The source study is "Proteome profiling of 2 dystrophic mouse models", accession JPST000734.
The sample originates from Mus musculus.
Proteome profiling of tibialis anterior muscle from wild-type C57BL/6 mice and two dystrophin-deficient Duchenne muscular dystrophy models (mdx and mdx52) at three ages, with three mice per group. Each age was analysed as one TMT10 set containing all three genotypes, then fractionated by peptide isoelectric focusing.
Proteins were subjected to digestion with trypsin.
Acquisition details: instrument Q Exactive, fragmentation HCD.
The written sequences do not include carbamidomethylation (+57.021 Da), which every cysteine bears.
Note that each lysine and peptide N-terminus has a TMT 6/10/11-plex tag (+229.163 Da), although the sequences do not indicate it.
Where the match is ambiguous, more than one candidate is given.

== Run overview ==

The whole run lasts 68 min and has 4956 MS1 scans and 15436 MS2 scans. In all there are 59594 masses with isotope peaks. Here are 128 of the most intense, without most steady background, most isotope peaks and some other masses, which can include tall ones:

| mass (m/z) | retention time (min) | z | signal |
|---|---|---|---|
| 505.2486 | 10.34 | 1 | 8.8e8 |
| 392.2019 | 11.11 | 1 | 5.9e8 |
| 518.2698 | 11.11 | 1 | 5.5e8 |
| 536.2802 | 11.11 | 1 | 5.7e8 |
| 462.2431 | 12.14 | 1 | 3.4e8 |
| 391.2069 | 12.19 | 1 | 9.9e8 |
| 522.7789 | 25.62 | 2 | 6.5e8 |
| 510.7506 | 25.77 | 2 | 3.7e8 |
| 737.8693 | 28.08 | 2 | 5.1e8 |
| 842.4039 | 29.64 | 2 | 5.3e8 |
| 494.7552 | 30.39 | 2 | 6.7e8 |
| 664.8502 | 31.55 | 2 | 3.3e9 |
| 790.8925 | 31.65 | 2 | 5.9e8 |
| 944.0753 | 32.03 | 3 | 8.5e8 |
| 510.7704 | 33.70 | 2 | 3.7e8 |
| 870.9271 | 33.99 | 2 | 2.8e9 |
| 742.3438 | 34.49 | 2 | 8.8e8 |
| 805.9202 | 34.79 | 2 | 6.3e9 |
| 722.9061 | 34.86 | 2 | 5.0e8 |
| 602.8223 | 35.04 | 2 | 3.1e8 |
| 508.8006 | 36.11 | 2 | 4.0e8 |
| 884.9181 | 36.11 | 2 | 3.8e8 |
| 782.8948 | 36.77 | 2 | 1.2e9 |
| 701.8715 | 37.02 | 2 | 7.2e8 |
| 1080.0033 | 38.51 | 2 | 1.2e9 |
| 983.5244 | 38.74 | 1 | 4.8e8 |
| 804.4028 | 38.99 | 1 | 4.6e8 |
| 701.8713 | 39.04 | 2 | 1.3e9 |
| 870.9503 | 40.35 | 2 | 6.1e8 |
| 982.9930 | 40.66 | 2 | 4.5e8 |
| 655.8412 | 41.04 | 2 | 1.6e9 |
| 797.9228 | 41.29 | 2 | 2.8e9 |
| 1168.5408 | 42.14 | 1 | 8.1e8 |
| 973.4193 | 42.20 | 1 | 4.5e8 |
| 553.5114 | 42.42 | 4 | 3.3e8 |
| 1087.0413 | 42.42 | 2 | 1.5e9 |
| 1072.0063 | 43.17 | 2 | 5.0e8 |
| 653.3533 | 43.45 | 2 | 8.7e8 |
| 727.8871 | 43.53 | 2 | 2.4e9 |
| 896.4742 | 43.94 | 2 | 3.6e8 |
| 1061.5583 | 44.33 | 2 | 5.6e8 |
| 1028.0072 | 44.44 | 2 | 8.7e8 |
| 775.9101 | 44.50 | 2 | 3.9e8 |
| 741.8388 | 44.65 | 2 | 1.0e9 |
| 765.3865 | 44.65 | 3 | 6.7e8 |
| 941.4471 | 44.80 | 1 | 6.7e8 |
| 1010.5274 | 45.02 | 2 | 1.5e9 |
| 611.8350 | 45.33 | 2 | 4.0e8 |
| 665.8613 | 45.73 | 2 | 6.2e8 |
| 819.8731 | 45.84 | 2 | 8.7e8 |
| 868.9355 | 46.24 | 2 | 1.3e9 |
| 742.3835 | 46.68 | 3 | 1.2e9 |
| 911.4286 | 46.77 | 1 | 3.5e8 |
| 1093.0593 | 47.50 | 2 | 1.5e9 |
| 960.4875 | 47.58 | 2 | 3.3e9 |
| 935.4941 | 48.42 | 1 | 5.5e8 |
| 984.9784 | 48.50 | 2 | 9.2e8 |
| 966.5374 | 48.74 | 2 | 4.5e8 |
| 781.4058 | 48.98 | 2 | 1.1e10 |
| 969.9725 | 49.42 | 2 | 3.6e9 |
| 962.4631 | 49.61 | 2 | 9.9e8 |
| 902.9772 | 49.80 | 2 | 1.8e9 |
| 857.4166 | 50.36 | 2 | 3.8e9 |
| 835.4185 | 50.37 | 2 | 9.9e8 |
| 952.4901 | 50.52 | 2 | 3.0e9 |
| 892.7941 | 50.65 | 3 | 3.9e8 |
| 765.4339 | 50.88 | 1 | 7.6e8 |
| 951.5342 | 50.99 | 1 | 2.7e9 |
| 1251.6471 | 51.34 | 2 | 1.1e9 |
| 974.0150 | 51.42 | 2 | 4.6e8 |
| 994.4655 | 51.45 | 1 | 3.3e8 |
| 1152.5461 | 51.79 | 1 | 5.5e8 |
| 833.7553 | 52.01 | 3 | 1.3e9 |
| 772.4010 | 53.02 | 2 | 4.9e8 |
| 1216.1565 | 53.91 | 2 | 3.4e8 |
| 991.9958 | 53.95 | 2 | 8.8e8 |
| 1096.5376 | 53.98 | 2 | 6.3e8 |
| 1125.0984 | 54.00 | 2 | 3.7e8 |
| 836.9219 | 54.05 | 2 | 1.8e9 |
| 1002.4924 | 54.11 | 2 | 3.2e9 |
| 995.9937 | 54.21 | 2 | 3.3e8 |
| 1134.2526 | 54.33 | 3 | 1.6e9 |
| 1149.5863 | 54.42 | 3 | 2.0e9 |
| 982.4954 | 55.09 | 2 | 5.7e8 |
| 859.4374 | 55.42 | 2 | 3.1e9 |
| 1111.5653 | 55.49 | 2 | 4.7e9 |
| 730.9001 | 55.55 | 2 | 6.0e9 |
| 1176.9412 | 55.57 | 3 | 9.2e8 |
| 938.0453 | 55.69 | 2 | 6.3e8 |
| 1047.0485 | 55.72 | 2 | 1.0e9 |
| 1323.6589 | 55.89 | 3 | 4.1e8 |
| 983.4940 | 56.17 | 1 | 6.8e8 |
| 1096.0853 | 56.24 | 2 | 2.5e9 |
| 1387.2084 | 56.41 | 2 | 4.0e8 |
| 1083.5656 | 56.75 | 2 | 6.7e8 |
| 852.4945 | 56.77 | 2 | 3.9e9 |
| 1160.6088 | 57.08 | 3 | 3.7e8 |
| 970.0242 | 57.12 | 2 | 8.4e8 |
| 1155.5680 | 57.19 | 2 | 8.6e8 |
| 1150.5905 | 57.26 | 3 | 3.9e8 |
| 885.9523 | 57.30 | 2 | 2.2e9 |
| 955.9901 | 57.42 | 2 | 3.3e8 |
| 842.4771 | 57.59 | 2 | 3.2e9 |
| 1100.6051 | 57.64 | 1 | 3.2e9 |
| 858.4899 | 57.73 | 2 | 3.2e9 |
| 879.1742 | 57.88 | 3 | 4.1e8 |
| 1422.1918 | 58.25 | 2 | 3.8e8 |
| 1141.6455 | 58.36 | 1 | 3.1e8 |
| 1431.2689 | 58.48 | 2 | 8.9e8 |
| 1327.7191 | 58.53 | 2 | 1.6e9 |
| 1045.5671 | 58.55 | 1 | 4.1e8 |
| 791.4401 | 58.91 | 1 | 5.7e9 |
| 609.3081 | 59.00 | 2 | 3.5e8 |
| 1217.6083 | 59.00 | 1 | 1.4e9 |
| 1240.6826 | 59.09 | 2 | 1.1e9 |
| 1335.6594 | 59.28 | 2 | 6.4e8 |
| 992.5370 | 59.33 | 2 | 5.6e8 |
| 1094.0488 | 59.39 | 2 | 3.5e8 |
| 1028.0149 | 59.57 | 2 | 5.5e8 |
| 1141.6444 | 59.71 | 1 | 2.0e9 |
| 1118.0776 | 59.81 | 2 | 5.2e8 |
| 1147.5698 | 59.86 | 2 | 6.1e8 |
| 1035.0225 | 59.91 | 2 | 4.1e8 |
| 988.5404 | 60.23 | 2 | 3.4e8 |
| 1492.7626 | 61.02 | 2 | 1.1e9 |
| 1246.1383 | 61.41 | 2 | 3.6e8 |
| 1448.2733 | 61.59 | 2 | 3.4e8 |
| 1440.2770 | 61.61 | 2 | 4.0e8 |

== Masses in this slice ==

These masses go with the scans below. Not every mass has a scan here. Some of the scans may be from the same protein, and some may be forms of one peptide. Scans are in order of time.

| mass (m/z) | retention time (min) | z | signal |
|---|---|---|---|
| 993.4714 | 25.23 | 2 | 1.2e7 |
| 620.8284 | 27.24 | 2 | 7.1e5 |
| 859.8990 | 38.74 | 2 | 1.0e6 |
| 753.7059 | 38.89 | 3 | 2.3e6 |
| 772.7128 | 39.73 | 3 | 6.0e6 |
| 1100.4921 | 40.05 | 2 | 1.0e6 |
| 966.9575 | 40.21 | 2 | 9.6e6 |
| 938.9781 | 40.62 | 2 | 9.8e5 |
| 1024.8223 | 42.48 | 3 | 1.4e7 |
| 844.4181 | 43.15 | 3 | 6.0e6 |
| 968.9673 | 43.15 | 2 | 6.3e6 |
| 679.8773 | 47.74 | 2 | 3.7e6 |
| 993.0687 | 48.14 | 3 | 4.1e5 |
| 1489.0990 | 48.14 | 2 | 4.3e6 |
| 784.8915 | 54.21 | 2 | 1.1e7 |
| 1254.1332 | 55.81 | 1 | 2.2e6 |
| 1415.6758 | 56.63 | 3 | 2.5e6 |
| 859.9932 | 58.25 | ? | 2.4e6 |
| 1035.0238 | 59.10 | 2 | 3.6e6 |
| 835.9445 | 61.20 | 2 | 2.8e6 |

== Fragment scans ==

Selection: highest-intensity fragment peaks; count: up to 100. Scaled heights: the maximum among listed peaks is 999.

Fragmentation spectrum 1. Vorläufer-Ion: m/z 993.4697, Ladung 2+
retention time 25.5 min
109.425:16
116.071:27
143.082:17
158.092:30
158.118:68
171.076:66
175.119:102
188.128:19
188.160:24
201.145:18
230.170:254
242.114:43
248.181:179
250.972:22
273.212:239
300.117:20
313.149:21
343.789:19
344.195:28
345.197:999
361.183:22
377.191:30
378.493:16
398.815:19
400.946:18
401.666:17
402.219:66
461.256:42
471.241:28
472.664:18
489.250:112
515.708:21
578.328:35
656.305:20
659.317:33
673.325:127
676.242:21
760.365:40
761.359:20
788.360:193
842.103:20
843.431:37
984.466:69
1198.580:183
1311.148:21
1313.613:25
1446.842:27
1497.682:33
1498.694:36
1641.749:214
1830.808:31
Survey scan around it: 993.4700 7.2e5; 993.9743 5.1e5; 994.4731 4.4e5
Rank 1: DGSP[Oxidation]GEP[Oxidation]GANGLP[Oxidation]GAAGER
Estimated probability: 0.75
From: Collagen alpha-1(III) chain (Col3a1, P08121), if the peptide is right
Marked peaks: y1 = 175.119; y3 = 361.183; y7 = 673.325; y9 = 843.431; y13 = 1198.580; y16 = 1497.682; y18 = 1641.749; b1 = 345.197; b2 = 402.219; b3 = 489.250; b5 = 659.317; b6 = 788.360; b12 = 1313.613; y1-17 = 158.092; y7-17 = 656.305; b3-18 = 471.241; a3 = 461.256; a6 = 760.365; prec-18^2 = 984.466; internal AA = 143.082; internal P[Oxidation]G = 171.076; internal P[Oxidation]GA = 242.114; internal P[Oxidation]GE = 300.117; internal P[Oxidation]GAA = 313.149; cleaved tag = 230.170; y16 M+1 = 1498.694

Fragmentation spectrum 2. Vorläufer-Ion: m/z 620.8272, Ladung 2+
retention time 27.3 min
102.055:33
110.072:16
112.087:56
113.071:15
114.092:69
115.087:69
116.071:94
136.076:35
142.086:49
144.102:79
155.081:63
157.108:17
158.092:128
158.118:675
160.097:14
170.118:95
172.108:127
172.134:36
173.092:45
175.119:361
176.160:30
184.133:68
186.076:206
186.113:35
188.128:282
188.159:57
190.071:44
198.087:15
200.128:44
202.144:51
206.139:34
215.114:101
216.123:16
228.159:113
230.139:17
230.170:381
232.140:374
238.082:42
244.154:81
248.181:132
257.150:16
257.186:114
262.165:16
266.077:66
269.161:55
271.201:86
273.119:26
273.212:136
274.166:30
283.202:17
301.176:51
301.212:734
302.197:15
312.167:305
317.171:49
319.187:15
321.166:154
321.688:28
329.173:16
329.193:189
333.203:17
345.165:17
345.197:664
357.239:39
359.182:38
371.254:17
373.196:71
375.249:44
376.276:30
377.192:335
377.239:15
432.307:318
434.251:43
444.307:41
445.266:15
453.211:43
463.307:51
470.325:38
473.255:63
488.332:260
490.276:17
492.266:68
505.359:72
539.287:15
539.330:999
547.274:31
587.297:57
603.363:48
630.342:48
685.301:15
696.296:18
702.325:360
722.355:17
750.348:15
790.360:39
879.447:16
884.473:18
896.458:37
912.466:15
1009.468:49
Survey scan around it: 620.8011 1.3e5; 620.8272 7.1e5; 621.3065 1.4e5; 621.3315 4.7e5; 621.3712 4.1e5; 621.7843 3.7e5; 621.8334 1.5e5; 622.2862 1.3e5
Rank 1: N[Deamidated]QNDPLPGR
Estimated probability: 0.99
From: Cold shock domain-containing protein E1 (Csde1, Q91W50)
Marked peaks: y1 = 175.119; y2 = 232.140; y3 = 329.193; y5 = 539.330; y8 = 896.458; b1 = 345.197; b2 = 473.255; b3 = 587.297; b4 = 702.325; b6 = 912.466; y1-18 = 157.108; y1-17 = 158.092; y2-17 = 215.114; y3-17 = 312.167; b4-17 = 685.301; a6 = 884.473; imm R-17 = 112.087; cleaved tag = 230.170

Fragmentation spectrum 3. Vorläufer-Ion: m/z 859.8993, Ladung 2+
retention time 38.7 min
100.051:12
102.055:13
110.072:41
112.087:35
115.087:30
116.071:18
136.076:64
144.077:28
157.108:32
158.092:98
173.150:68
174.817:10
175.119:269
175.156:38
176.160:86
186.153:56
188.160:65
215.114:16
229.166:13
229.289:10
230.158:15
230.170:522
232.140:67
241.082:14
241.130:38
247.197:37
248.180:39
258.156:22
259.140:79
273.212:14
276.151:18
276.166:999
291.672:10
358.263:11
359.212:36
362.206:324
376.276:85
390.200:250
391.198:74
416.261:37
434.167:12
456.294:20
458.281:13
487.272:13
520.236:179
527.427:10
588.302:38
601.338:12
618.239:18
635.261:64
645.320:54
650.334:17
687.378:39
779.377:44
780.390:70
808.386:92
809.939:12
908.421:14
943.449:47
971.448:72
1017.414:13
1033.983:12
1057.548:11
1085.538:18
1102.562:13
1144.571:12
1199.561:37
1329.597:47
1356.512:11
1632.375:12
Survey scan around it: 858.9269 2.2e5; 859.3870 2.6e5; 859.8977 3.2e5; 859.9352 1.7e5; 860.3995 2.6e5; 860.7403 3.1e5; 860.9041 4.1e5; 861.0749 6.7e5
Rank 1: CPTGYYLN[Deamidated]EDTR
Estimated probability: 0.99
From: Fibrillin-1 (Fbn1, Q61554)
Marked peaks: y1 = 175.119; y2 = 276.166; y4 = 520.236; y5 = 635.261; y11 = 1329.597; b1 = 390.200; b3 = 588.302; b4 = 645.320; b5 = 808.386; b6 = 971.448; b8 = 1199.561; y1-18 = 157.108; y1-17 = 158.092; y2-18 = 258.156; y2-17 = 259.140; y5-17 = 618.239; a1 = 362.206; a5 = 780.390; a6 = 943.449; imm E = 102.055; imm R-17 = 112.087; imm Y = 136.076; cleaved tag = 230.170

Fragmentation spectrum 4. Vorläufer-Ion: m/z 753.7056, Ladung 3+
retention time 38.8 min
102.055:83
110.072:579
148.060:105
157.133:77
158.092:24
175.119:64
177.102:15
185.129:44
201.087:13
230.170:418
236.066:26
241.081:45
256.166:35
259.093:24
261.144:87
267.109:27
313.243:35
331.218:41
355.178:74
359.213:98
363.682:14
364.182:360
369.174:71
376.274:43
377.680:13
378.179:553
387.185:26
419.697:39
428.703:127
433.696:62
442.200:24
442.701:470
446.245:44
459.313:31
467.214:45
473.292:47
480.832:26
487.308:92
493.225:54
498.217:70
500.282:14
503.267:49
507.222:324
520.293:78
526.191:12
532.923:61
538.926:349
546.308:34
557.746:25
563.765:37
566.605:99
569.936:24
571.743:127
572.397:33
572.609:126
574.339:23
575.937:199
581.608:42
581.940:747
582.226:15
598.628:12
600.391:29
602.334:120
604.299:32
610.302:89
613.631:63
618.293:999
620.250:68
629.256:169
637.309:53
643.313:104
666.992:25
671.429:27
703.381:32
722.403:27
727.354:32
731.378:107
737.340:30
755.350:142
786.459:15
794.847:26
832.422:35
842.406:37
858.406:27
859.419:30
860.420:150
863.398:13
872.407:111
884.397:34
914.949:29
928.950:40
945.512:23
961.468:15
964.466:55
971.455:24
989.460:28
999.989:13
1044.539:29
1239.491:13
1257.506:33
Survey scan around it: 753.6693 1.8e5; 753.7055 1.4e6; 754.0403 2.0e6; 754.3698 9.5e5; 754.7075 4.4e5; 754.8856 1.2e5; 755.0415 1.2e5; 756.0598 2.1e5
Rank 1: ESGDHEEEDKEIAALE
Estimated probability: 0.99
From: Hepatoma-derived growth factor (Hdgf, P51859)
Marked peaks: y1 = 148.060; y2 = 261.144; b1 = 359.213; b2 = 446.245; b3 = 503.267; b4 = 618.293; b5 = 755.350; b5^2 = 378.179; b6 = 884.397; b6^2 = 442.701; b7^2 = 507.222; b8^2 = 571.743; b9 = 1257.506; b9^2 = 629.256; b11^2 = 872.407; b12^2 = 928.950; b13^2 = 964.466; b14^2 = 999.989; b5-18 = 737.340; b5-18^2 = 369.174; b6-18^2 = 433.696; b7-18^2 = 498.217; b9-18 = 1239.491; b9-18^2 = 620.250; b11-18^2 = 863.398; a1 = 331.218; a5 = 727.354; internal IA-28 = 157.133; internal IA = 185.129; internal EE-18 = 241.081; internal IAA = 256.166; internal EE = 259.093; internal HE = 267.109; internal KE-28 = 459.313; internal DK = 473.292; internal KE = 487.308; internal KEI = 600.391; internal EDK = 602.334; internal KEIA = 671.429; internal EEDK = 731.378; imm E = 102.055; imm H = 110.072; cleaved tag = 230.170

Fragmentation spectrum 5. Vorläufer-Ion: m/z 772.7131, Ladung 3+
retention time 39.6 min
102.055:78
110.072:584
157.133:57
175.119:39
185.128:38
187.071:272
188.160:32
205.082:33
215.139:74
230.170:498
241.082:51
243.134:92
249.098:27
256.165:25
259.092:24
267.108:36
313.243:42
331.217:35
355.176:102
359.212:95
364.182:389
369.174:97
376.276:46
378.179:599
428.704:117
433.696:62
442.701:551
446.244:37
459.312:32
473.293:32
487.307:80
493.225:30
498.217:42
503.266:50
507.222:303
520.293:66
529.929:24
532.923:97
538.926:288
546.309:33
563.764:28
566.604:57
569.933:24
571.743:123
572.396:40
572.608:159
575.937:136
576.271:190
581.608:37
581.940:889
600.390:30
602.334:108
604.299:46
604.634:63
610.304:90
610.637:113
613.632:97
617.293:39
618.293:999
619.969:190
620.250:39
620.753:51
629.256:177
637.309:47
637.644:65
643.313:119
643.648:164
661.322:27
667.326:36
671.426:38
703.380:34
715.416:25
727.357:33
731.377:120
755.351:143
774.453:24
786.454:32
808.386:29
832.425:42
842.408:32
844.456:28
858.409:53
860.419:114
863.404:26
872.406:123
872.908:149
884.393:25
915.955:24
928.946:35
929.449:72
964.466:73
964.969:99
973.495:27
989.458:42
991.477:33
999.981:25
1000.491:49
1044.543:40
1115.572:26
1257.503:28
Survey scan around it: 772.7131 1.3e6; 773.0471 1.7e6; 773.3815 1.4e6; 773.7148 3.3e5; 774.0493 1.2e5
Against scan 4, the neutral mass is about 57.02 Da heavier. The peaks in common include scan 4's b7^2, b8^2, b9, b9^2, b11^2, b12^2, b13^2 and b14^2. Shifted by that mass: scan 4's y1 to 205.082 (y2 here).
Rank 1: ESGDHEEEDKEIAALEG
Estimated probability: 0.99
From: Hepatoma-derived growth factor (Hdgf, P51859)
Marked peaks: y2 = 205.082; b1 = 359.212; b2 = 446.244; b3 = 503.266; b4 = 618.293; b5 = 755.351; b5^2 = 378.179; b6 = 884.393; b6^2 = 442.701; b7^2 = 507.222; b8^2 = 571.743; b9 = 1257.503; b9^2 = 629.256; b11^2 = 872.406; b12^2 = 928.946; b13^2 = 964.466; b14^2 = 999.981; y2-18 = 187.071; b5-18^2 = 369.174; b6-18^2 = 433.696; b7-18^2 = 498.217; b9-18^2 = 620.250; b11-18^2 = 863.404; b14-17^2 = 991.477; a1 = 331.217; a5 = 727.357; internal IA-28 = 157.133; internal IA = 185.128; internal EI-28 = 215.139; internal EE-18 = 241.082; internal EI = 243.134; internal HE-18 = 249.098; internal IAA = 256.165; internal EE = 259.092; internal HE = 267.108; internal KE-28 = 459.312; internal DK = 473.293; internal KE = 487.307; internal KEI = 600.390; internal EDK = 602.334; internal KEIA = 671.426; internal DKEI = 715.416; internal EEDK = 731.377; imm E = 102.055; imm H = 110.072; cleaved tag = 230.170; b9-18^2 M+1 = 620.753; b11^2 M+1 = 872.908; b12^2 M+1 = 929.449; b13^2 M+1 = 964.969; b14^2 M+1 = 1000.491

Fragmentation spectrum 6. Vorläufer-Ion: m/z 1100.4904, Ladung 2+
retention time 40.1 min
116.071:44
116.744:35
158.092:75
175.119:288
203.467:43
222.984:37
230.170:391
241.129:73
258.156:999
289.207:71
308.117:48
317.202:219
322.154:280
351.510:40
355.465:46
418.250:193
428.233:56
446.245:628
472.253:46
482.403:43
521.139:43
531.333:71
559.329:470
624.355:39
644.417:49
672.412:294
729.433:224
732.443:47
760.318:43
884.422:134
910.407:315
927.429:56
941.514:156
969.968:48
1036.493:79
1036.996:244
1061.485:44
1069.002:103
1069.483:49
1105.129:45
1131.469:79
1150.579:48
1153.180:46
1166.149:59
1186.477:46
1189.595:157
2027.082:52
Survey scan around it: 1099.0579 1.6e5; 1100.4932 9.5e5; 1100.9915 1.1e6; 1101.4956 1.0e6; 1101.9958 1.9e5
Rank 1: SELLGM[Oxidation]EPSGECEVDM[Oxidation]R
Estimated probability: 0.99
From: Vesicle transport protein USE1 (Use1, Q9CQ56)
Marked peaks: y1 = 175.119; y2 = 322.154; b1 = 317.202; b2 = 446.245; b3 = 559.329; b4 = 672.412; b5 = 729.433; b9 = 1189.595; y1-17 = 158.092; y2-64 = 258.156; y4-64 = 472.253; y10-64 = 1131.469; b2-18 = 428.233; b7-64 = 941.514; a1 = 289.207; a2 = 418.250; a3 = 531.333; a4 = 644.417; cleaved tag = 230.170

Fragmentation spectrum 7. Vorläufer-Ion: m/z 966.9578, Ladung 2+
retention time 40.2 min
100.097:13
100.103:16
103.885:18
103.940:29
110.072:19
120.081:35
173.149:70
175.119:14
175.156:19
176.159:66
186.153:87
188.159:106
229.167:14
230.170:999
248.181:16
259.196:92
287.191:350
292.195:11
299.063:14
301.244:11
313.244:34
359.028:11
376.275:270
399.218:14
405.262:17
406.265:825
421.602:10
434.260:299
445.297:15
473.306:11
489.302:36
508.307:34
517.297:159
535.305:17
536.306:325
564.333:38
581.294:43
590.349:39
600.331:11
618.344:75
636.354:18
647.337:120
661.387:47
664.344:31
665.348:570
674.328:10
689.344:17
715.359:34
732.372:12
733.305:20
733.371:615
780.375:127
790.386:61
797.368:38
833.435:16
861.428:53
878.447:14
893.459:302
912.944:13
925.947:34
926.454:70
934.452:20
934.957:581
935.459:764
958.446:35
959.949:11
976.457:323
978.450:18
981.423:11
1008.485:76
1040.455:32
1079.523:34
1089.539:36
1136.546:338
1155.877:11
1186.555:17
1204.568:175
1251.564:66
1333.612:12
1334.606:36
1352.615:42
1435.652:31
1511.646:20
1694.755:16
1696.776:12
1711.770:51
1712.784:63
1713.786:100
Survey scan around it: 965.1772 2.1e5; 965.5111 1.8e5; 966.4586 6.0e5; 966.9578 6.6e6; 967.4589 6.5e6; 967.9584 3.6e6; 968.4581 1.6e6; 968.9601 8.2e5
Rank 1: GFM[Oxidation]TN[Deamidated]GADIDECK
Estimated probability: 0.99
From: Fibrillin-1 (Fbn1, Q61554)
Marked peaks: y1 = 376.275; y2 = 536.306; y3 = 665.348; y4 = 780.375; y5 = 893.459; y6 = 1008.485; y7 = 1079.523; y8 = 1136.546; y9 = 1251.564; y10 = 1352.615; b1 = 287.191; b2 = 434.260; b3 = 581.294; b5 = 797.368; b8 = 1040.455; y3-18 = 647.337; y10-18 = 1334.606; y11-64 = 1435.652; b3-64 = 517.297; b4-64 = 618.344; b5-64 = 733.371; b7-64 = 861.428; b8-64 = 976.457; b9-64 = 1089.539; b10-64 = 1204.568; b11-64 = 1333.612; a1 = 259.196; a2 = 406.265; prec-64^2 = 934.957; prec-17^2 = 958.446; imm F = 120.081; cleaved tag = 230.170; prec-64^2 M+1 = 935.459

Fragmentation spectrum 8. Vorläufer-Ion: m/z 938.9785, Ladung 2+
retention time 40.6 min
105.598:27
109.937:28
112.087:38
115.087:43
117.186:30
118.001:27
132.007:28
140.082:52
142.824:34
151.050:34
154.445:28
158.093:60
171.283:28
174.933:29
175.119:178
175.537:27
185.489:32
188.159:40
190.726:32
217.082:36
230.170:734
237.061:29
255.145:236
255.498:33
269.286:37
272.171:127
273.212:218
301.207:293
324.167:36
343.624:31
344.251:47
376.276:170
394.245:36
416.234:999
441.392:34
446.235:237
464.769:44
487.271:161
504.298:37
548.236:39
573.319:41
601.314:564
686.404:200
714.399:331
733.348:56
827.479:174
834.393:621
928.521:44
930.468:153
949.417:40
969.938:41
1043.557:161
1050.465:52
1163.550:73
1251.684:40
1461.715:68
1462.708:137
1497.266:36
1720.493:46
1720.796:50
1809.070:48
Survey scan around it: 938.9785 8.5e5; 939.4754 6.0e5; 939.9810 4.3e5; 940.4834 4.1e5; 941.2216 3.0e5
Rank 1: ADANLLTDTGTESSPR
Estimated probability: 0.99
From: Exosome complex component RRP46 (Exosc5, Q9CRA8)
Marked peaks: y1 = 175.119; y2 = 272.171; y4 = 446.235; y7 = 733.348; y8 = 834.393; y9 = 949.417; y10 = 1050.465; y11 = 1163.550; y14 = 1461.715; b1 = 301.207; b2 = 416.234; b3 = 487.271; b4 = 601.314; b5 = 714.399; b6 = 827.479; b7 = 928.521; b8 = 1043.557; y1-17 = 158.093; y2-17 = 255.145; a1 = 273.212; a4 = 573.319; a5 = 686.404; prec-17^2 = 930.468; internal TD = 217.082; imm R-17 = 112.087; cleaved tag = 230.170

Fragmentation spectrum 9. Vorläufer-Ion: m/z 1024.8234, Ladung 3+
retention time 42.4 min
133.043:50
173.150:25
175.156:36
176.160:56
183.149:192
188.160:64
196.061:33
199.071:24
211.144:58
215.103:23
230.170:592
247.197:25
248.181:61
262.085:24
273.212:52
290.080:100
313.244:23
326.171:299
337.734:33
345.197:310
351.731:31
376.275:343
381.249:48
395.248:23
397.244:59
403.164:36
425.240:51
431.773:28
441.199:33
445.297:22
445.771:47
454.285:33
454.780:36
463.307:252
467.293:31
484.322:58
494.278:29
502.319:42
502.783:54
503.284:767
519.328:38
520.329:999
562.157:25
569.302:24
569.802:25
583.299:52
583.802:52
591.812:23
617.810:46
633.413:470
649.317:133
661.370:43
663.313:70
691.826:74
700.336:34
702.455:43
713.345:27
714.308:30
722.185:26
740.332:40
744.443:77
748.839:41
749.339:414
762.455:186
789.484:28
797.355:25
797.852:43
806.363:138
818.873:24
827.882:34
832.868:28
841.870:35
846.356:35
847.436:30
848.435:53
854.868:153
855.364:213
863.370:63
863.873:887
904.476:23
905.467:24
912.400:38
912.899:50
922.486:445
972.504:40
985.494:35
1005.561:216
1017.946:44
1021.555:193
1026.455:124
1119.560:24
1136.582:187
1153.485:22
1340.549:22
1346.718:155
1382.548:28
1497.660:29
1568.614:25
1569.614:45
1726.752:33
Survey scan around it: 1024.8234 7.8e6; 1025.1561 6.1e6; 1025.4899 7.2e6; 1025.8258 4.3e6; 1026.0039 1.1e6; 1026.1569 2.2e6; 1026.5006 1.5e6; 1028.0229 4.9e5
Rank 1: DKSTDCCGDNDPIDVCEIGSK
Estimated probability: 0.99
From: Inorganic pyrophosphatase 2, mitochondrial (Ppa2, Q91VM9)
Marked peaks: y1 = 376.275; y2 = 463.307; y3 = 520.329; y4 = 633.413; y5 = 762.455; y6 = 922.486; y7 = 1021.555; y8 = 1136.582; y10 = 1346.718; b1 = 345.197; b2 = 702.455; b2^2 = 351.731; b3 = 789.484; b3^2 = 395.248; b4^2 = 445.771; b5 = 1005.561; b5^2 = 503.284; b6^2 = 583.299; b7^2 = 663.313; b8^2 = 691.826; b9 = 1497.660; b9^2 = 749.339; b10^2 = 806.363; b11 = 1726.752; b11^2 = 863.873; b12^2 = 912.400; b14^2 = 1026.455; y2-18 = 445.297; y3-18 = 502.319; y5-18 = 744.443; y6-18 = 904.476; y6-17 = 905.467; y8-17 = 1119.560; b5-18^2 = 494.278; b9-18^2 = 740.332; b10-18^2 = 797.355; b10-17^2 = 797.852; b11-18^2 = 854.868; b11-17^2 = 855.364; b14-17^2 = 1017.946; internal PI-28 = 183.149; internal PI = 211.144; internal DV = 215.103; internal CE-28 = 262.085; internal CE = 290.080; internal DPI = 326.171; internal CEI = 403.164; internal PIDV = 425.240; internal DPID = 441.199; internal KSTD = 661.370; internal PIDVCE = 714.308; imm C(cam) = 133.043; cleaved tag = 230.170; b6^2 M+1 = 583.802; b12^2 M+1 = 912.899

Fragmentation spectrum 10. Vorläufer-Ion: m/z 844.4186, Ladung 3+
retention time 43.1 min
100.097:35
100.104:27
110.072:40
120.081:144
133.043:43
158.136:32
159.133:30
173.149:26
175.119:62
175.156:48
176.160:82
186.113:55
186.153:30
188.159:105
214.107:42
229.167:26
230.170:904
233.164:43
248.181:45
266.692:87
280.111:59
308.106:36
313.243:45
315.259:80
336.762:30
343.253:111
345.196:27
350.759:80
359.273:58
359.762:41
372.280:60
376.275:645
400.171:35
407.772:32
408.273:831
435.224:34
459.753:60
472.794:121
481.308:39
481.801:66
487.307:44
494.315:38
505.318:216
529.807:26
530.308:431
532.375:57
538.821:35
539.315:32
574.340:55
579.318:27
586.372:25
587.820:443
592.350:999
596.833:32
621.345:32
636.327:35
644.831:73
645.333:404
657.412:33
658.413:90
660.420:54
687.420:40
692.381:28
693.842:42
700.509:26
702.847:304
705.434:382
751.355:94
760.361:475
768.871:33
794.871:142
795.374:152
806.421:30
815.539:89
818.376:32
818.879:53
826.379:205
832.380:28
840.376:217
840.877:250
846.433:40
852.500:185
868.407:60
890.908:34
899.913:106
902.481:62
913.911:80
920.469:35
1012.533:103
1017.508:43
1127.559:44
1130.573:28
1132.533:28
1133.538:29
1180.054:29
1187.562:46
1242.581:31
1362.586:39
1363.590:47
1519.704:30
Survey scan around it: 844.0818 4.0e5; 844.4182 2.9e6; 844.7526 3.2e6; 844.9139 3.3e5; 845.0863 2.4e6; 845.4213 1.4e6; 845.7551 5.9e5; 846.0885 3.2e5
Rank 1: LKDEDDDDDCFISEK
Estimated probability: 0.99
From: Structural maintenance of chromosomes flexible hinge domain-containing protein 1 (Smchd1, Q6P5D8)
Marked peaks: y1 = 376.275; y2 = 505.318; y3 = 592.350; y4 = 705.434; y5 = 852.500; y6 = 1012.533; y7 = 1127.559; y8 = 1242.581; b1 = 343.253; b2 = 700.509; b2^2 = 350.759; b3 = 815.539; b3^2 = 408.273; b4^2 = 472.794; b5^2 = 530.308; b6^2 = 587.820; b7^2 = 645.333; b8^2 = 702.847; b9 = 1519.704; b9^2 = 760.361; b10^2 = 840.376; b11^2 = 913.911; y2-18 = 487.307; y3-18 = 574.340; y4-18 = 687.420; b7-18^2 = 636.327; b8-18^2 = 693.842; b9-18^2 = 751.355; a1 = 315.259; internal CF-28 = 280.111; internal CF = 308.106; imm F = 120.081; imm C(cam) = 133.043; cleaved tag = 230.170; b10^2 M+1 = 840.877

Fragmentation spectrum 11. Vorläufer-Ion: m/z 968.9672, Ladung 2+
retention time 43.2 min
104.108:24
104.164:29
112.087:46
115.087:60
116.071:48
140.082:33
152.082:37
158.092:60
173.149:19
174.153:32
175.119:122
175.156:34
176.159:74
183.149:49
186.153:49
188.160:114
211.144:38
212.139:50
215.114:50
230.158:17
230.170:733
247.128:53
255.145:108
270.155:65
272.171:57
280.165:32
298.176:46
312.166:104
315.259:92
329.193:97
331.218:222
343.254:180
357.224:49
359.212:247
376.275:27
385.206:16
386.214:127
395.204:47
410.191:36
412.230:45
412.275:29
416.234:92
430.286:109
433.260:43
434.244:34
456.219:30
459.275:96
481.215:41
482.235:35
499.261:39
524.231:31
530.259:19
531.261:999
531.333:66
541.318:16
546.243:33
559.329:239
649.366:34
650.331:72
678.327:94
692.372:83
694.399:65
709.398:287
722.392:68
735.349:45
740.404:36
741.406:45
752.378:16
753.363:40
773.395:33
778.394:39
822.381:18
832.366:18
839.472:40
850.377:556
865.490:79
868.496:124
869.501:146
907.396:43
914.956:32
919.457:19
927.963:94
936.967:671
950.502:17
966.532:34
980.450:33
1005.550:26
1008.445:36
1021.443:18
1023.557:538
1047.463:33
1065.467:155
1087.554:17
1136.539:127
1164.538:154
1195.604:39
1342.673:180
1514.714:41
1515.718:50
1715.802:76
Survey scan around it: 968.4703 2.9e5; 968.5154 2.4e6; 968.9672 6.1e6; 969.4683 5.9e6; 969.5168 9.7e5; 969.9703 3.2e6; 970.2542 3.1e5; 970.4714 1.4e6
Rank 1: EGDFGN[Deamidated]GTGVPLSM[Oxidation]GPR
Estimated probability: 0.90
Runners-up: EGDFGN[Deamidated]GTGVP[Oxidation]LSMGPR [0.10]
Positional isomers that this scan does not fully resolve.
From: Immunoglobulin-like and fibronectin type III domain-containing protein 1 (Igfn1, Q3KNY0)
Marked peaks (best match): y1 = 175.119; y2 = 272.171; y3 = 329.193; y7 = 773.395; y11 = 1087.554; b1 = 359.212; b2 = 416.234; b3 = 531.261; b4 = 678.327; b5 = 735.349; b6 = 850.377; b7 = 907.396; b8 = 1008.445; b9 = 1065.467; b10 = 1164.538; y1-17 = 158.092; y2-17 = 255.145; y3-17 = 312.166; y4-64 = 412.230; y5-64 = 499.261; y7-64 = 709.398; y9-64 = 865.490; y10-64 = 966.532; y11-64 = 1023.557; y13-64 = 1195.604; y14-64 = 1342.673; y16-64 = 1514.714; b6-18 = 832.366; b9-18 = 1047.463; a1 = 331.218; a4 = 650.331; a6 = 822.381; a8 = 980.450; a10 = 1136.539; prec-64^2 = 936.967; internal PLS-18 = 280.165; internal PLS = 298.176; imm R-17 = 112.087; cleaved tag = 230.170; y16-64 M+1 = 1515.718

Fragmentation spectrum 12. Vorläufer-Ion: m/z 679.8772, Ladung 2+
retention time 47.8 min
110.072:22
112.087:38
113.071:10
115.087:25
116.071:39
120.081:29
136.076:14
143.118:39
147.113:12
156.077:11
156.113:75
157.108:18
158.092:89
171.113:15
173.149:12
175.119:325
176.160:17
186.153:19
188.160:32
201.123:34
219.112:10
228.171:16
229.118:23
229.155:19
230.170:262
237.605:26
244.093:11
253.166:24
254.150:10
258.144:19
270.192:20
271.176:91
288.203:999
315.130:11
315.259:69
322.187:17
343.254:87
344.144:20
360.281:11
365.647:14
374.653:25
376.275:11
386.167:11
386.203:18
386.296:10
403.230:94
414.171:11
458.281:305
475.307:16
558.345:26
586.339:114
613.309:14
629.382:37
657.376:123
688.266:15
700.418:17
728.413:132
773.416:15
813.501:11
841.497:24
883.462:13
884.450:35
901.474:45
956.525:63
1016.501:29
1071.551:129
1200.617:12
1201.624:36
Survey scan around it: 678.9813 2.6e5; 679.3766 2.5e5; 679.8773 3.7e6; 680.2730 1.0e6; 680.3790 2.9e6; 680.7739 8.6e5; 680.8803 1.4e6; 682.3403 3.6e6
Rank 1: LDQAALDDLR
Estimated probability: 0.99
From: Limbin (Evc2, Q8K1G2)
Marked peaks: y1 = 175.119; y2 = 288.203; y3 = 403.230; y7 = 773.416; y8 = 901.474; y9 = 1016.501; b1 = 343.254; b2 = 458.281; b3 = 586.339; b4 = 657.376; b5 = 728.413; b6 = 841.497; b7 = 956.525; b8 = 1071.551; y1-18 = 157.108; y1-17 = 158.092; y2-18 = 270.192; y2-17 = 271.176; y3-17 = 386.203; y8-18 = 883.462; y8-17 = 884.450; a1 = 315.259; a3 = 558.345; a4 = 629.382; a5 = 700.418; a6 = 813.501; internal LD-28 = 201.123; internal LD = 229.118; internal DQ = 244.093; internal DQA = 315.130; internal LDD = 344.144; internal DQAA = 386.167; imm R-17 = 112.087; cleaved tag = 230.170

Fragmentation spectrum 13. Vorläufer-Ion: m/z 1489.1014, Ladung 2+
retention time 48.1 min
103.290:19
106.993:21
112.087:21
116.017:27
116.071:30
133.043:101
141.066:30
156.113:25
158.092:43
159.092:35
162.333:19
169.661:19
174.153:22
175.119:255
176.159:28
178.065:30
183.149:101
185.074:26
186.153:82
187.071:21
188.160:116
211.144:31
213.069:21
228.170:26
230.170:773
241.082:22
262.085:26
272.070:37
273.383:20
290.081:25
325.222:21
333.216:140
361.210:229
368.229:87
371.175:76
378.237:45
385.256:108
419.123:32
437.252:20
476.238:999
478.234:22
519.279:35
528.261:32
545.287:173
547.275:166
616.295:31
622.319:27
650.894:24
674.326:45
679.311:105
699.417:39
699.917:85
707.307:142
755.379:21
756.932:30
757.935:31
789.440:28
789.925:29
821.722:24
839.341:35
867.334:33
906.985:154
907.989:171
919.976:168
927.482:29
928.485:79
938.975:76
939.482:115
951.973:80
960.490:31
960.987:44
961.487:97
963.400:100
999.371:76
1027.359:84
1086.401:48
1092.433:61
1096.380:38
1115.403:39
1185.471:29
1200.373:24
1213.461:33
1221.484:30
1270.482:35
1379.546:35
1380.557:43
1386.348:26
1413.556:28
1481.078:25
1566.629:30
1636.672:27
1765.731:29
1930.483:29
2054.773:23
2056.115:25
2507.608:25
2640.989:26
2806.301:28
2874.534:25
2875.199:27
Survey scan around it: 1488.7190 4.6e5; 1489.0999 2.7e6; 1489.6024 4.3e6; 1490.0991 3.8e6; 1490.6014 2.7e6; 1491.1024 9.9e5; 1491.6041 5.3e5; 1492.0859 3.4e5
Rank 1: MDACCCSVGAAWGTEECEECPLR
Estimated probability: 0.99
From: Fibrillin-1 (Fbn1, Q61554)
Marked peaks: y1 = 175.119; y3 = 385.256; y4 = 545.287; y5 = 674.326; y7 = 963.400; y8 = 1092.433; y9 = 1221.484; y11 = 1379.546; y13 = 1636.672; b1 = 361.210; b2 = 476.238; b3 = 547.275; b4 = 707.307; b5 = 867.334; b6 = 1027.359; b8 = 1213.461; b9 = 1270.482; y1-17 = 158.092; y3-17 = 368.229; y4-17 = 528.261; b7-18 = 1096.380; a1 = 333.216; a3 = 519.279; a4 = 679.311; a5 = 839.341; a6 = 999.371; a8 = 1185.471; internal PL-28 = 183.149; internal DA = 187.071; internal PL = 211.144; internal EC-28 = 262.085; internal EC-18 = 272.070; internal EC = 290.081; internal CPL = 371.175; internal EEC = 419.123; imm R-17 = 112.087; imm C(cam) = 133.043; imm W = 159.092; cleaved tag = 230.170; y11 M+1 = 1380.557

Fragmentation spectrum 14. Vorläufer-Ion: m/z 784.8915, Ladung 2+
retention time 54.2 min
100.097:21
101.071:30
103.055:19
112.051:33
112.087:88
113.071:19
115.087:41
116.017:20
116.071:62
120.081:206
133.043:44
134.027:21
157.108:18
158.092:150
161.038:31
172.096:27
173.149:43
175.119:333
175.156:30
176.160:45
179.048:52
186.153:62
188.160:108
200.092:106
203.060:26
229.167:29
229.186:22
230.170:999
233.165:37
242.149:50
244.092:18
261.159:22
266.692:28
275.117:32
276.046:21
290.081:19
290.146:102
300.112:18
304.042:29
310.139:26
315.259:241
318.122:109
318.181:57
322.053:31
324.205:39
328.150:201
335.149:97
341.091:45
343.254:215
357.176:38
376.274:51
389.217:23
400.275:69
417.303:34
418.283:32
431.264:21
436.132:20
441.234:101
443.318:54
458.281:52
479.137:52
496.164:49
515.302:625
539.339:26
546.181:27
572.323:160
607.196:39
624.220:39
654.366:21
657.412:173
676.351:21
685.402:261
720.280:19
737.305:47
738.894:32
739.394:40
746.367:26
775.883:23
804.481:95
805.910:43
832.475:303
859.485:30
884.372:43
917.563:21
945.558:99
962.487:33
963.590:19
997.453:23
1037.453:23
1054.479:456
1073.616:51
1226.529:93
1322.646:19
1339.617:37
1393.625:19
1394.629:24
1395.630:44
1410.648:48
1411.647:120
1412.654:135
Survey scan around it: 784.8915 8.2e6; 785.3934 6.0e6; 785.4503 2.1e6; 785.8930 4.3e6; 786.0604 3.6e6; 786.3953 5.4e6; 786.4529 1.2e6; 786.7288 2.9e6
Rank 1: LGDGLFLQ[Deamidated]CCR
Estimated probability: 0.99
From: Isocitrate dehydrogenase [NAD] subunit gamma 1, mitochondrial (Idh3g, P70404)
Marked peaks: y1 = 175.119; y2 = 335.149; y4 = 624.220; y5 = 737.305; y6 = 884.372; y7 = 997.453; y8 = 1054.479; y10 = 1226.529; b1 = 343.254; b2 = 400.275; b3 = 515.302; b4 = 572.323; b5 = 685.402; b6 = 832.475; b7 = 945.558; y1-18 = 157.108; y1-17 = 158.092; y2-17 = 318.122; y4-17 = 607.196; y5-17 = 720.280; y8-17 = 1037.453; a1 = 315.259; a5 = 657.412; a6 = 804.481; a7 = 917.563; prec-18^2 = 775.883; internal LF-28 = 233.165; internal LF = 261.159; internal Q[Deamidated]C = 290.081; internal GLF = 318.181; internal GLFL = 431.264; imm R-17 = 112.087; imm F = 120.081; imm C(cam) = 133.043; cleaved tag = 230.170

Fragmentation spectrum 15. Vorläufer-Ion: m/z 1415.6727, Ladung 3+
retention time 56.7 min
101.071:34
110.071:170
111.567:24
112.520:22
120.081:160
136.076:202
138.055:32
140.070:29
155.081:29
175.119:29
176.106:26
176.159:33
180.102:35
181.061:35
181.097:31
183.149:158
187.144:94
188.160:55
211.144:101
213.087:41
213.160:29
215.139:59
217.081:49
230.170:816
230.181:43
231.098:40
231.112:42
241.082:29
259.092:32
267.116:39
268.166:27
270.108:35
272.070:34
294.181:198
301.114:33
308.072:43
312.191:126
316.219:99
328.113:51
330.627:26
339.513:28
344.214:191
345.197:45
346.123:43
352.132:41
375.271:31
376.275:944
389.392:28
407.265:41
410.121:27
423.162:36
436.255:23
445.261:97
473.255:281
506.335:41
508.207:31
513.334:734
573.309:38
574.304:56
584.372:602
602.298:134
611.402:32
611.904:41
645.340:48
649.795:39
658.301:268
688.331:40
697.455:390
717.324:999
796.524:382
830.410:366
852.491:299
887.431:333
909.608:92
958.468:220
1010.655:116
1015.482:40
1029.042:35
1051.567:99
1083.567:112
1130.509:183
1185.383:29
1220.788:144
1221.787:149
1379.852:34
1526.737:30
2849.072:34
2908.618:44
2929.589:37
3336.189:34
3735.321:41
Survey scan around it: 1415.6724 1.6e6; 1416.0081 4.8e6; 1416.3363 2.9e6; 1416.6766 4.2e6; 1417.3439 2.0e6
Rank 1: NEEDIGAGDQGLM[Oxidation]FGYATDETEECM[Oxidation]PLTIVLAHK
Estimated probability: 0.99
From: S-adenosylmethionine synthase isoform type-2 (Mat2a, Q3THS6)
Marked peaks: y1 = 376.275; y2 = 513.334; y3 = 584.372; y4 = 697.455; y5 = 796.524; y6 = 909.608; y7 = 1010.655; y9 = 1220.788; b1 = 344.214; b2 = 473.255; b3 = 602.298; b4 = 717.324; b5 = 830.410; b6 = 887.431; b7 = 958.468; b8 = 1015.482; b9 = 1130.509; a1 = 316.219; a2 = 445.261; a3 = 574.304; internal PL-28 = 183.149; internal LT-28 = 187.144; internal PL = 211.144; internal ET-18 = 213.087; internal IV = 213.160; internal LT = 215.139; internal TD = 217.081; internal ET = 231.098; internal EE-18 = 241.082; internal EE = 259.092; internal PLT-18 = 294.181; internal GDQ = 301.114; internal CM[Oxidation] = 308.072; internal PLT = 312.191; internal TDE-18 = 328.113; internal TDE = 346.123; internal M[Oxidation]FG = 352.132; imm Q = 101.071; imm H = 110.071; imm F = 120.081; imm Y = 136.076; cleaved tag = 230.170; y9 M+1 = 1221.787

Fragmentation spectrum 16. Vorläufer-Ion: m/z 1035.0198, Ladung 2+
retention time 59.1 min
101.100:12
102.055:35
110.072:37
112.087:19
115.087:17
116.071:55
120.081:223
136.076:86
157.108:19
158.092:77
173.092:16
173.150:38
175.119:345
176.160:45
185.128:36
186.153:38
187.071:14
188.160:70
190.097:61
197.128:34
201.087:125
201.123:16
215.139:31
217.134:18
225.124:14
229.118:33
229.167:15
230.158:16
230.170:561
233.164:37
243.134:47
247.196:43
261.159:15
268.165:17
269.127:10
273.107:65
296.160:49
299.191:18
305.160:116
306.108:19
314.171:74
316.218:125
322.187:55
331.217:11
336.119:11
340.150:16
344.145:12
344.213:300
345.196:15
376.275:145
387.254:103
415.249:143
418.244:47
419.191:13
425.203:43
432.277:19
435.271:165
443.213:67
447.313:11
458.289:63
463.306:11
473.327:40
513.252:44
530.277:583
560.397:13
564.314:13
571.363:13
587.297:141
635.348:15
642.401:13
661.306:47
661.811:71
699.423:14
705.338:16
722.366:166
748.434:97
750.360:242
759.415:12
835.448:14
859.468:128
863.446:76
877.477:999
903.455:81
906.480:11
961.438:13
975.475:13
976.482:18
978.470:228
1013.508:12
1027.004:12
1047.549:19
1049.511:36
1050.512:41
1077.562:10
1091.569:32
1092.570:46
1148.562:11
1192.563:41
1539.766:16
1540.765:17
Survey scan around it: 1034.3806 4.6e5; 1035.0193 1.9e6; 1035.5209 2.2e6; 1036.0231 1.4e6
Rank 1: NADGYIDAE[Methyl]ELAEIFR
Estimated probability: 0.90
From: Troponin C, skeletal muscle (Tnnc2, P20801)
Marked peaks: y1 = 175.119; y2 = 322.187; y3 = 435.271; y4 = 564.314; y5 = 635.348; y6 = 748.434; y7 = 877.477; y9 = 1091.569; y13 = 1539.766; b1 = 344.213; b2 = 415.249; b3 = 530.277; b4 = 587.297; b5 = 750.360; b6 = 863.446; b7 = 978.470; b8 = 1049.511; b9 = 1192.563; y1-18 = 157.108; y1-17 = 158.092; y2-17 = 305.160; y3-17 = 418.244; y7-18 = 859.468; b3-17 = 513.252; b7-17 = 961.438; a1 = 316.218; a2 = 387.254; a5 = 722.366; a6 = 835.448; internal AE-28 = 173.092; internal LA = 185.128; internal AD = 187.071; internal AE = 201.087; internal ID-28 = 201.123; internal EL-28 = 215.139; internal EL-18 = 225.124; internal ID = 229.118; internal IF-28 = 233.164; internal EL = 243.134; internal IF = 261.159; internal E[Methyl]E = 273.107; internal ELA-18 = 296.160; internal ELA = 314.171; internal DGY = 336.119; internal AE[Methyl]E = 344.145; internal IDAE[Methyl] = 443.213; imm E = 102.055; imm R-17 = 112.087; imm F = 120.081; imm Y = 136.076; cleaved tag = 230.170; b8 M+1 = 1050.512; y13 M+1 = 1540.765

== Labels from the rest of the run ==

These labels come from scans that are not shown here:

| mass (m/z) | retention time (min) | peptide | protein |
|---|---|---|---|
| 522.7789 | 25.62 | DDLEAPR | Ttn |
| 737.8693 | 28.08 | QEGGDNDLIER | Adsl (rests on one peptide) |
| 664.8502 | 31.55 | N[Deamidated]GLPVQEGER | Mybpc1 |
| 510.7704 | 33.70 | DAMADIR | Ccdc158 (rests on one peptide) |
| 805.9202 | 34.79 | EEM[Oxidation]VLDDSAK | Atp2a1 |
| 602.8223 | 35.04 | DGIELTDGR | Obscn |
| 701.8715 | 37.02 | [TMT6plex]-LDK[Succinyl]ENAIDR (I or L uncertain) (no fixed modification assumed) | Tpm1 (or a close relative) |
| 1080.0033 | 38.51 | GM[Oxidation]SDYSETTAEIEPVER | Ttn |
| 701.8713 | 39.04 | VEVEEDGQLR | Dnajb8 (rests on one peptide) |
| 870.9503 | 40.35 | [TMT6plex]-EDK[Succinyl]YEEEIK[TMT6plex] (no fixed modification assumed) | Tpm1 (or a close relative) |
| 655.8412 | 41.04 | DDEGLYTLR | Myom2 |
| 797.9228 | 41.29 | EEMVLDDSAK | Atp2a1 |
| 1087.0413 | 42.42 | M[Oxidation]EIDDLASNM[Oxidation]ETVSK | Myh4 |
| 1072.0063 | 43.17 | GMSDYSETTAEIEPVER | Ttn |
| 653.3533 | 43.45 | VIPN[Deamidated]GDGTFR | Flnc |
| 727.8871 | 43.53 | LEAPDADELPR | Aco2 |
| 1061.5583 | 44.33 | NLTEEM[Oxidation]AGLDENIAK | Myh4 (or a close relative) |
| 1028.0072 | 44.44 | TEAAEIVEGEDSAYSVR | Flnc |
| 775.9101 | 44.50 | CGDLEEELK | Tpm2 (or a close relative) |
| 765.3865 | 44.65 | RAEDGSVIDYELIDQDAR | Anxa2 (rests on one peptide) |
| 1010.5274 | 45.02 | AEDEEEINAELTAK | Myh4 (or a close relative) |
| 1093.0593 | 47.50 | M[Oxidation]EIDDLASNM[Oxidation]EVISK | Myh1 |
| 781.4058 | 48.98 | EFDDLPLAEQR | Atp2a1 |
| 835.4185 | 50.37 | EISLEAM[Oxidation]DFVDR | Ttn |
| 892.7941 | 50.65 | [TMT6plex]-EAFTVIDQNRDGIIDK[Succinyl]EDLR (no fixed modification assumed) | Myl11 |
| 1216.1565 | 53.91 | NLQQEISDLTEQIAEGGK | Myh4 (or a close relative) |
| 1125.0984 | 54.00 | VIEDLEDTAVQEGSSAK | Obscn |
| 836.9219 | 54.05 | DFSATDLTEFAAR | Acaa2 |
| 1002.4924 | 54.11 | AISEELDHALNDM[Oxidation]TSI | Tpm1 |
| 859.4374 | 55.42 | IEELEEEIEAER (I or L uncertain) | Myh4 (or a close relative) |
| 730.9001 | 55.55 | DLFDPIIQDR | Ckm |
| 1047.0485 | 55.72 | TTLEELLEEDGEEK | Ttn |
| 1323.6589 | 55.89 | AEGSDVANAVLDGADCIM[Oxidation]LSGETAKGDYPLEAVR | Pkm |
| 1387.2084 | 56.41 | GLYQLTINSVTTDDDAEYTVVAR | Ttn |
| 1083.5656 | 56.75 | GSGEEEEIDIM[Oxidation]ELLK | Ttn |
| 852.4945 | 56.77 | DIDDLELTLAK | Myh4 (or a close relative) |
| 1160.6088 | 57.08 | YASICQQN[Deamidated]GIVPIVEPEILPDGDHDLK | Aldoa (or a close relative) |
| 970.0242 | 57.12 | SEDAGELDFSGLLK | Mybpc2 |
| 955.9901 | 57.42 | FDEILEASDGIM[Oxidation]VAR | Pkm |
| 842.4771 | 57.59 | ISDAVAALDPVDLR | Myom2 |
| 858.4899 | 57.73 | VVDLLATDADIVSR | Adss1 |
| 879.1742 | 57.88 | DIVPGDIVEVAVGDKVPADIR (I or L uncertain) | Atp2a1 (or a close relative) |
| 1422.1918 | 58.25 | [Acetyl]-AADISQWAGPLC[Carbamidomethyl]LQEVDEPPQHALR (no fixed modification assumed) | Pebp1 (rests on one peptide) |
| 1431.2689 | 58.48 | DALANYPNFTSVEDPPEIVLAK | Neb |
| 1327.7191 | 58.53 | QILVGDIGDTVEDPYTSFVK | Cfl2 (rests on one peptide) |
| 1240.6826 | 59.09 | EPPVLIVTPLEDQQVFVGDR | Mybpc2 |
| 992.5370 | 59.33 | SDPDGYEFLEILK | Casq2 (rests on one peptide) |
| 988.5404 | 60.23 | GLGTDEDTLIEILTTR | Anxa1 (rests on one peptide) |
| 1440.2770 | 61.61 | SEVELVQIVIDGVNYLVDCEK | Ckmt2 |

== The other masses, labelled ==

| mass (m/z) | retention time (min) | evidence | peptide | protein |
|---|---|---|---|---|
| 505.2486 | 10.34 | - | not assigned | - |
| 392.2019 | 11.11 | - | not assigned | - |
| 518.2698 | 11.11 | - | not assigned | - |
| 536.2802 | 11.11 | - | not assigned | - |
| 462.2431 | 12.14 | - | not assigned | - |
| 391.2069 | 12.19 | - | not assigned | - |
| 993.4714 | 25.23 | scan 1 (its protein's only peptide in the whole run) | DGSP[Oxidation]GEP[Oxidation]GANGLP[Oxidation]GAAGER (uncertain) | Col3a1, if the peptide is right (rests on one peptide) |
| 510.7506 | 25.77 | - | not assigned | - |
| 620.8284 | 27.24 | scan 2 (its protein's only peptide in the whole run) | N[Deamidated]QNDPLPGR | Csde1 (rests on one peptide) |
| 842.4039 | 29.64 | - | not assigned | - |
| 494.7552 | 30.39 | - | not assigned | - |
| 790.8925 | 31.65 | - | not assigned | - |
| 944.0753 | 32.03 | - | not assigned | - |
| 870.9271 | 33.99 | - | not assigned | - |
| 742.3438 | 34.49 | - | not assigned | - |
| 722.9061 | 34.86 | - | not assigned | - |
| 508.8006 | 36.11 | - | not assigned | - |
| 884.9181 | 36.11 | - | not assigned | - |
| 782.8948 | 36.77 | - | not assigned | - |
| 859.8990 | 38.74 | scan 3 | CPTGYYLN[Deamidated]EDTR | Fbn1 |
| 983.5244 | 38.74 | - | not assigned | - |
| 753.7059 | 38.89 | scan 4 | ESGDHEEEDKEIAALE | Hdgf |
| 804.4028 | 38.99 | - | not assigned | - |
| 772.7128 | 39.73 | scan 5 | ESGDHEEEDKEIAALEG | Hdgf |
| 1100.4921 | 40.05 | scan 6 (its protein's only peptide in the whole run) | SELLGM[Oxidation]EPSGECEVDM[Oxidation]R | Use1 (rests on one peptide) |
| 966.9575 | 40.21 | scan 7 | GFM[Oxidation]TN[Deamidated]GADIDECK | Fbn1 |
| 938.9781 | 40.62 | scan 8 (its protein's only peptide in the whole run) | ADANLLTDTGTESSPR | Exosc5 (rests on one peptide) |
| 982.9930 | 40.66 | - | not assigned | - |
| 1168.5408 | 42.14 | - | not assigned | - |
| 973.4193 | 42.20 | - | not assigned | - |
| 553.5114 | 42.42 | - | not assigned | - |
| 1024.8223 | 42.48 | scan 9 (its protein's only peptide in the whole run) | DKSTDCCGDNDPIDVCEIGSK | Ppa2 (rests on one peptide) |
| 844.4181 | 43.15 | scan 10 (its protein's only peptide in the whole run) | LKDEDDDDDCFISEK | Smchd1 (rests on one peptide) |
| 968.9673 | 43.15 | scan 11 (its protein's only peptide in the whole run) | EGDFGN[Deamidated]GTGVPLSM[Oxidation]GPR (site uncertain) | Igfn1 (rests on one peptide) |
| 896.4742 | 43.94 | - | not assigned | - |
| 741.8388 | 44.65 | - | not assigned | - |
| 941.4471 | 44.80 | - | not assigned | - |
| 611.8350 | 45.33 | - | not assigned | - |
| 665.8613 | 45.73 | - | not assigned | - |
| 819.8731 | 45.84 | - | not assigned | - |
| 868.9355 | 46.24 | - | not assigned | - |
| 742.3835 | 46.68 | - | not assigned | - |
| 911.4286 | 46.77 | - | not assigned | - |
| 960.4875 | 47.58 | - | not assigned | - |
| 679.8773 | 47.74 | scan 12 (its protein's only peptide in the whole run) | LDQAALDDLR | Evc2 (rests on one peptide) |
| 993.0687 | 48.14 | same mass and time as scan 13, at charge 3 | MDACCCSVGAAWGTEECEECPLR | Fbn1 |
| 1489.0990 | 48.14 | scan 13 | MDACCCSVGAAWGTEECEECPLR | Fbn1 |
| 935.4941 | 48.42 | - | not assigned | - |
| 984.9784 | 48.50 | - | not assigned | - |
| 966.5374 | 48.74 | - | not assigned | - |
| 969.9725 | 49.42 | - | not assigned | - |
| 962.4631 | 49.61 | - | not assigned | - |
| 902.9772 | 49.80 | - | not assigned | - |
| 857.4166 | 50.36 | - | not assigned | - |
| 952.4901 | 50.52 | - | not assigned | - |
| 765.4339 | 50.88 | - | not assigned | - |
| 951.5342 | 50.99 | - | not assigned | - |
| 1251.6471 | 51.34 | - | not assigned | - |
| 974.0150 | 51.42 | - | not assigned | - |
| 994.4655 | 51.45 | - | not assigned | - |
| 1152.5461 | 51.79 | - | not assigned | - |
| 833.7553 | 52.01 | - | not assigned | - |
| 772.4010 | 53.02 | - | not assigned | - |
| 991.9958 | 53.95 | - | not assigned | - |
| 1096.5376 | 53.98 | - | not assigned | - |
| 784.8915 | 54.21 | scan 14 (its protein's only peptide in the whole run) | LGDGLFLQ[Deamidated]CCR | Idh3g (rests on one peptide) |
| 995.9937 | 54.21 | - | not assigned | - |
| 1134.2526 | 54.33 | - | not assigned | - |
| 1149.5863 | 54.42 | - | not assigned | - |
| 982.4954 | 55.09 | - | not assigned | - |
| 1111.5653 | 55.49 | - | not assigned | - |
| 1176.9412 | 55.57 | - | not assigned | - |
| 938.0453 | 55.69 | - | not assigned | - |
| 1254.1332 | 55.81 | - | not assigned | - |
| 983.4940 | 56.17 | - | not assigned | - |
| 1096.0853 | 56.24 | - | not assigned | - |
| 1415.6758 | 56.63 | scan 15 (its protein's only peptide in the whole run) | NEEDIGAGDQGLM[Oxidation]FGYATDETEECM[Oxidation]PLTIVLAHK | Mat2a (rests on one peptide) |
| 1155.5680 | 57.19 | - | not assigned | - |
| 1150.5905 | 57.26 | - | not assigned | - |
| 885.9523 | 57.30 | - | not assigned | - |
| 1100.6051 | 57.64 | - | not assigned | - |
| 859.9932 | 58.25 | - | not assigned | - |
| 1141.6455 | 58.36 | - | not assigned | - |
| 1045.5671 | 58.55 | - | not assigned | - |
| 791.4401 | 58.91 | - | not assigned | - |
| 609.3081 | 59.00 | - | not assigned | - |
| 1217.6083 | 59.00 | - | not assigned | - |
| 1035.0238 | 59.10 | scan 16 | NADGYIDAE[Methyl]ELAEIFR | Tnnc2 |
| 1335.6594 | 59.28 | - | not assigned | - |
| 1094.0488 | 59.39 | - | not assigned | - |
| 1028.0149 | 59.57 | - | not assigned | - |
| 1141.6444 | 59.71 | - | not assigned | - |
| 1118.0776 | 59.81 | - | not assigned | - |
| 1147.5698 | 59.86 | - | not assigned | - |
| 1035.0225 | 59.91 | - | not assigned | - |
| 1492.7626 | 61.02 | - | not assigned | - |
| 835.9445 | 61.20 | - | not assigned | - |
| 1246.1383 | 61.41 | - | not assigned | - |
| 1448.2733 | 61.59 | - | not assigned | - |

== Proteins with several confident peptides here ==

- Scans 3, 7 and 13: 3 peptides of Fibrillin-1 (Fbn1, Q61554). These scans cover residues 979-1001, 1635-1646 and 2397-2409 of its 2873 residues.
- Scans 4 and 5: 2 peptides of Hepatoma-derived growth factor (Hdgf, P51859). These scans cover residues 171-187 of its 237 residues.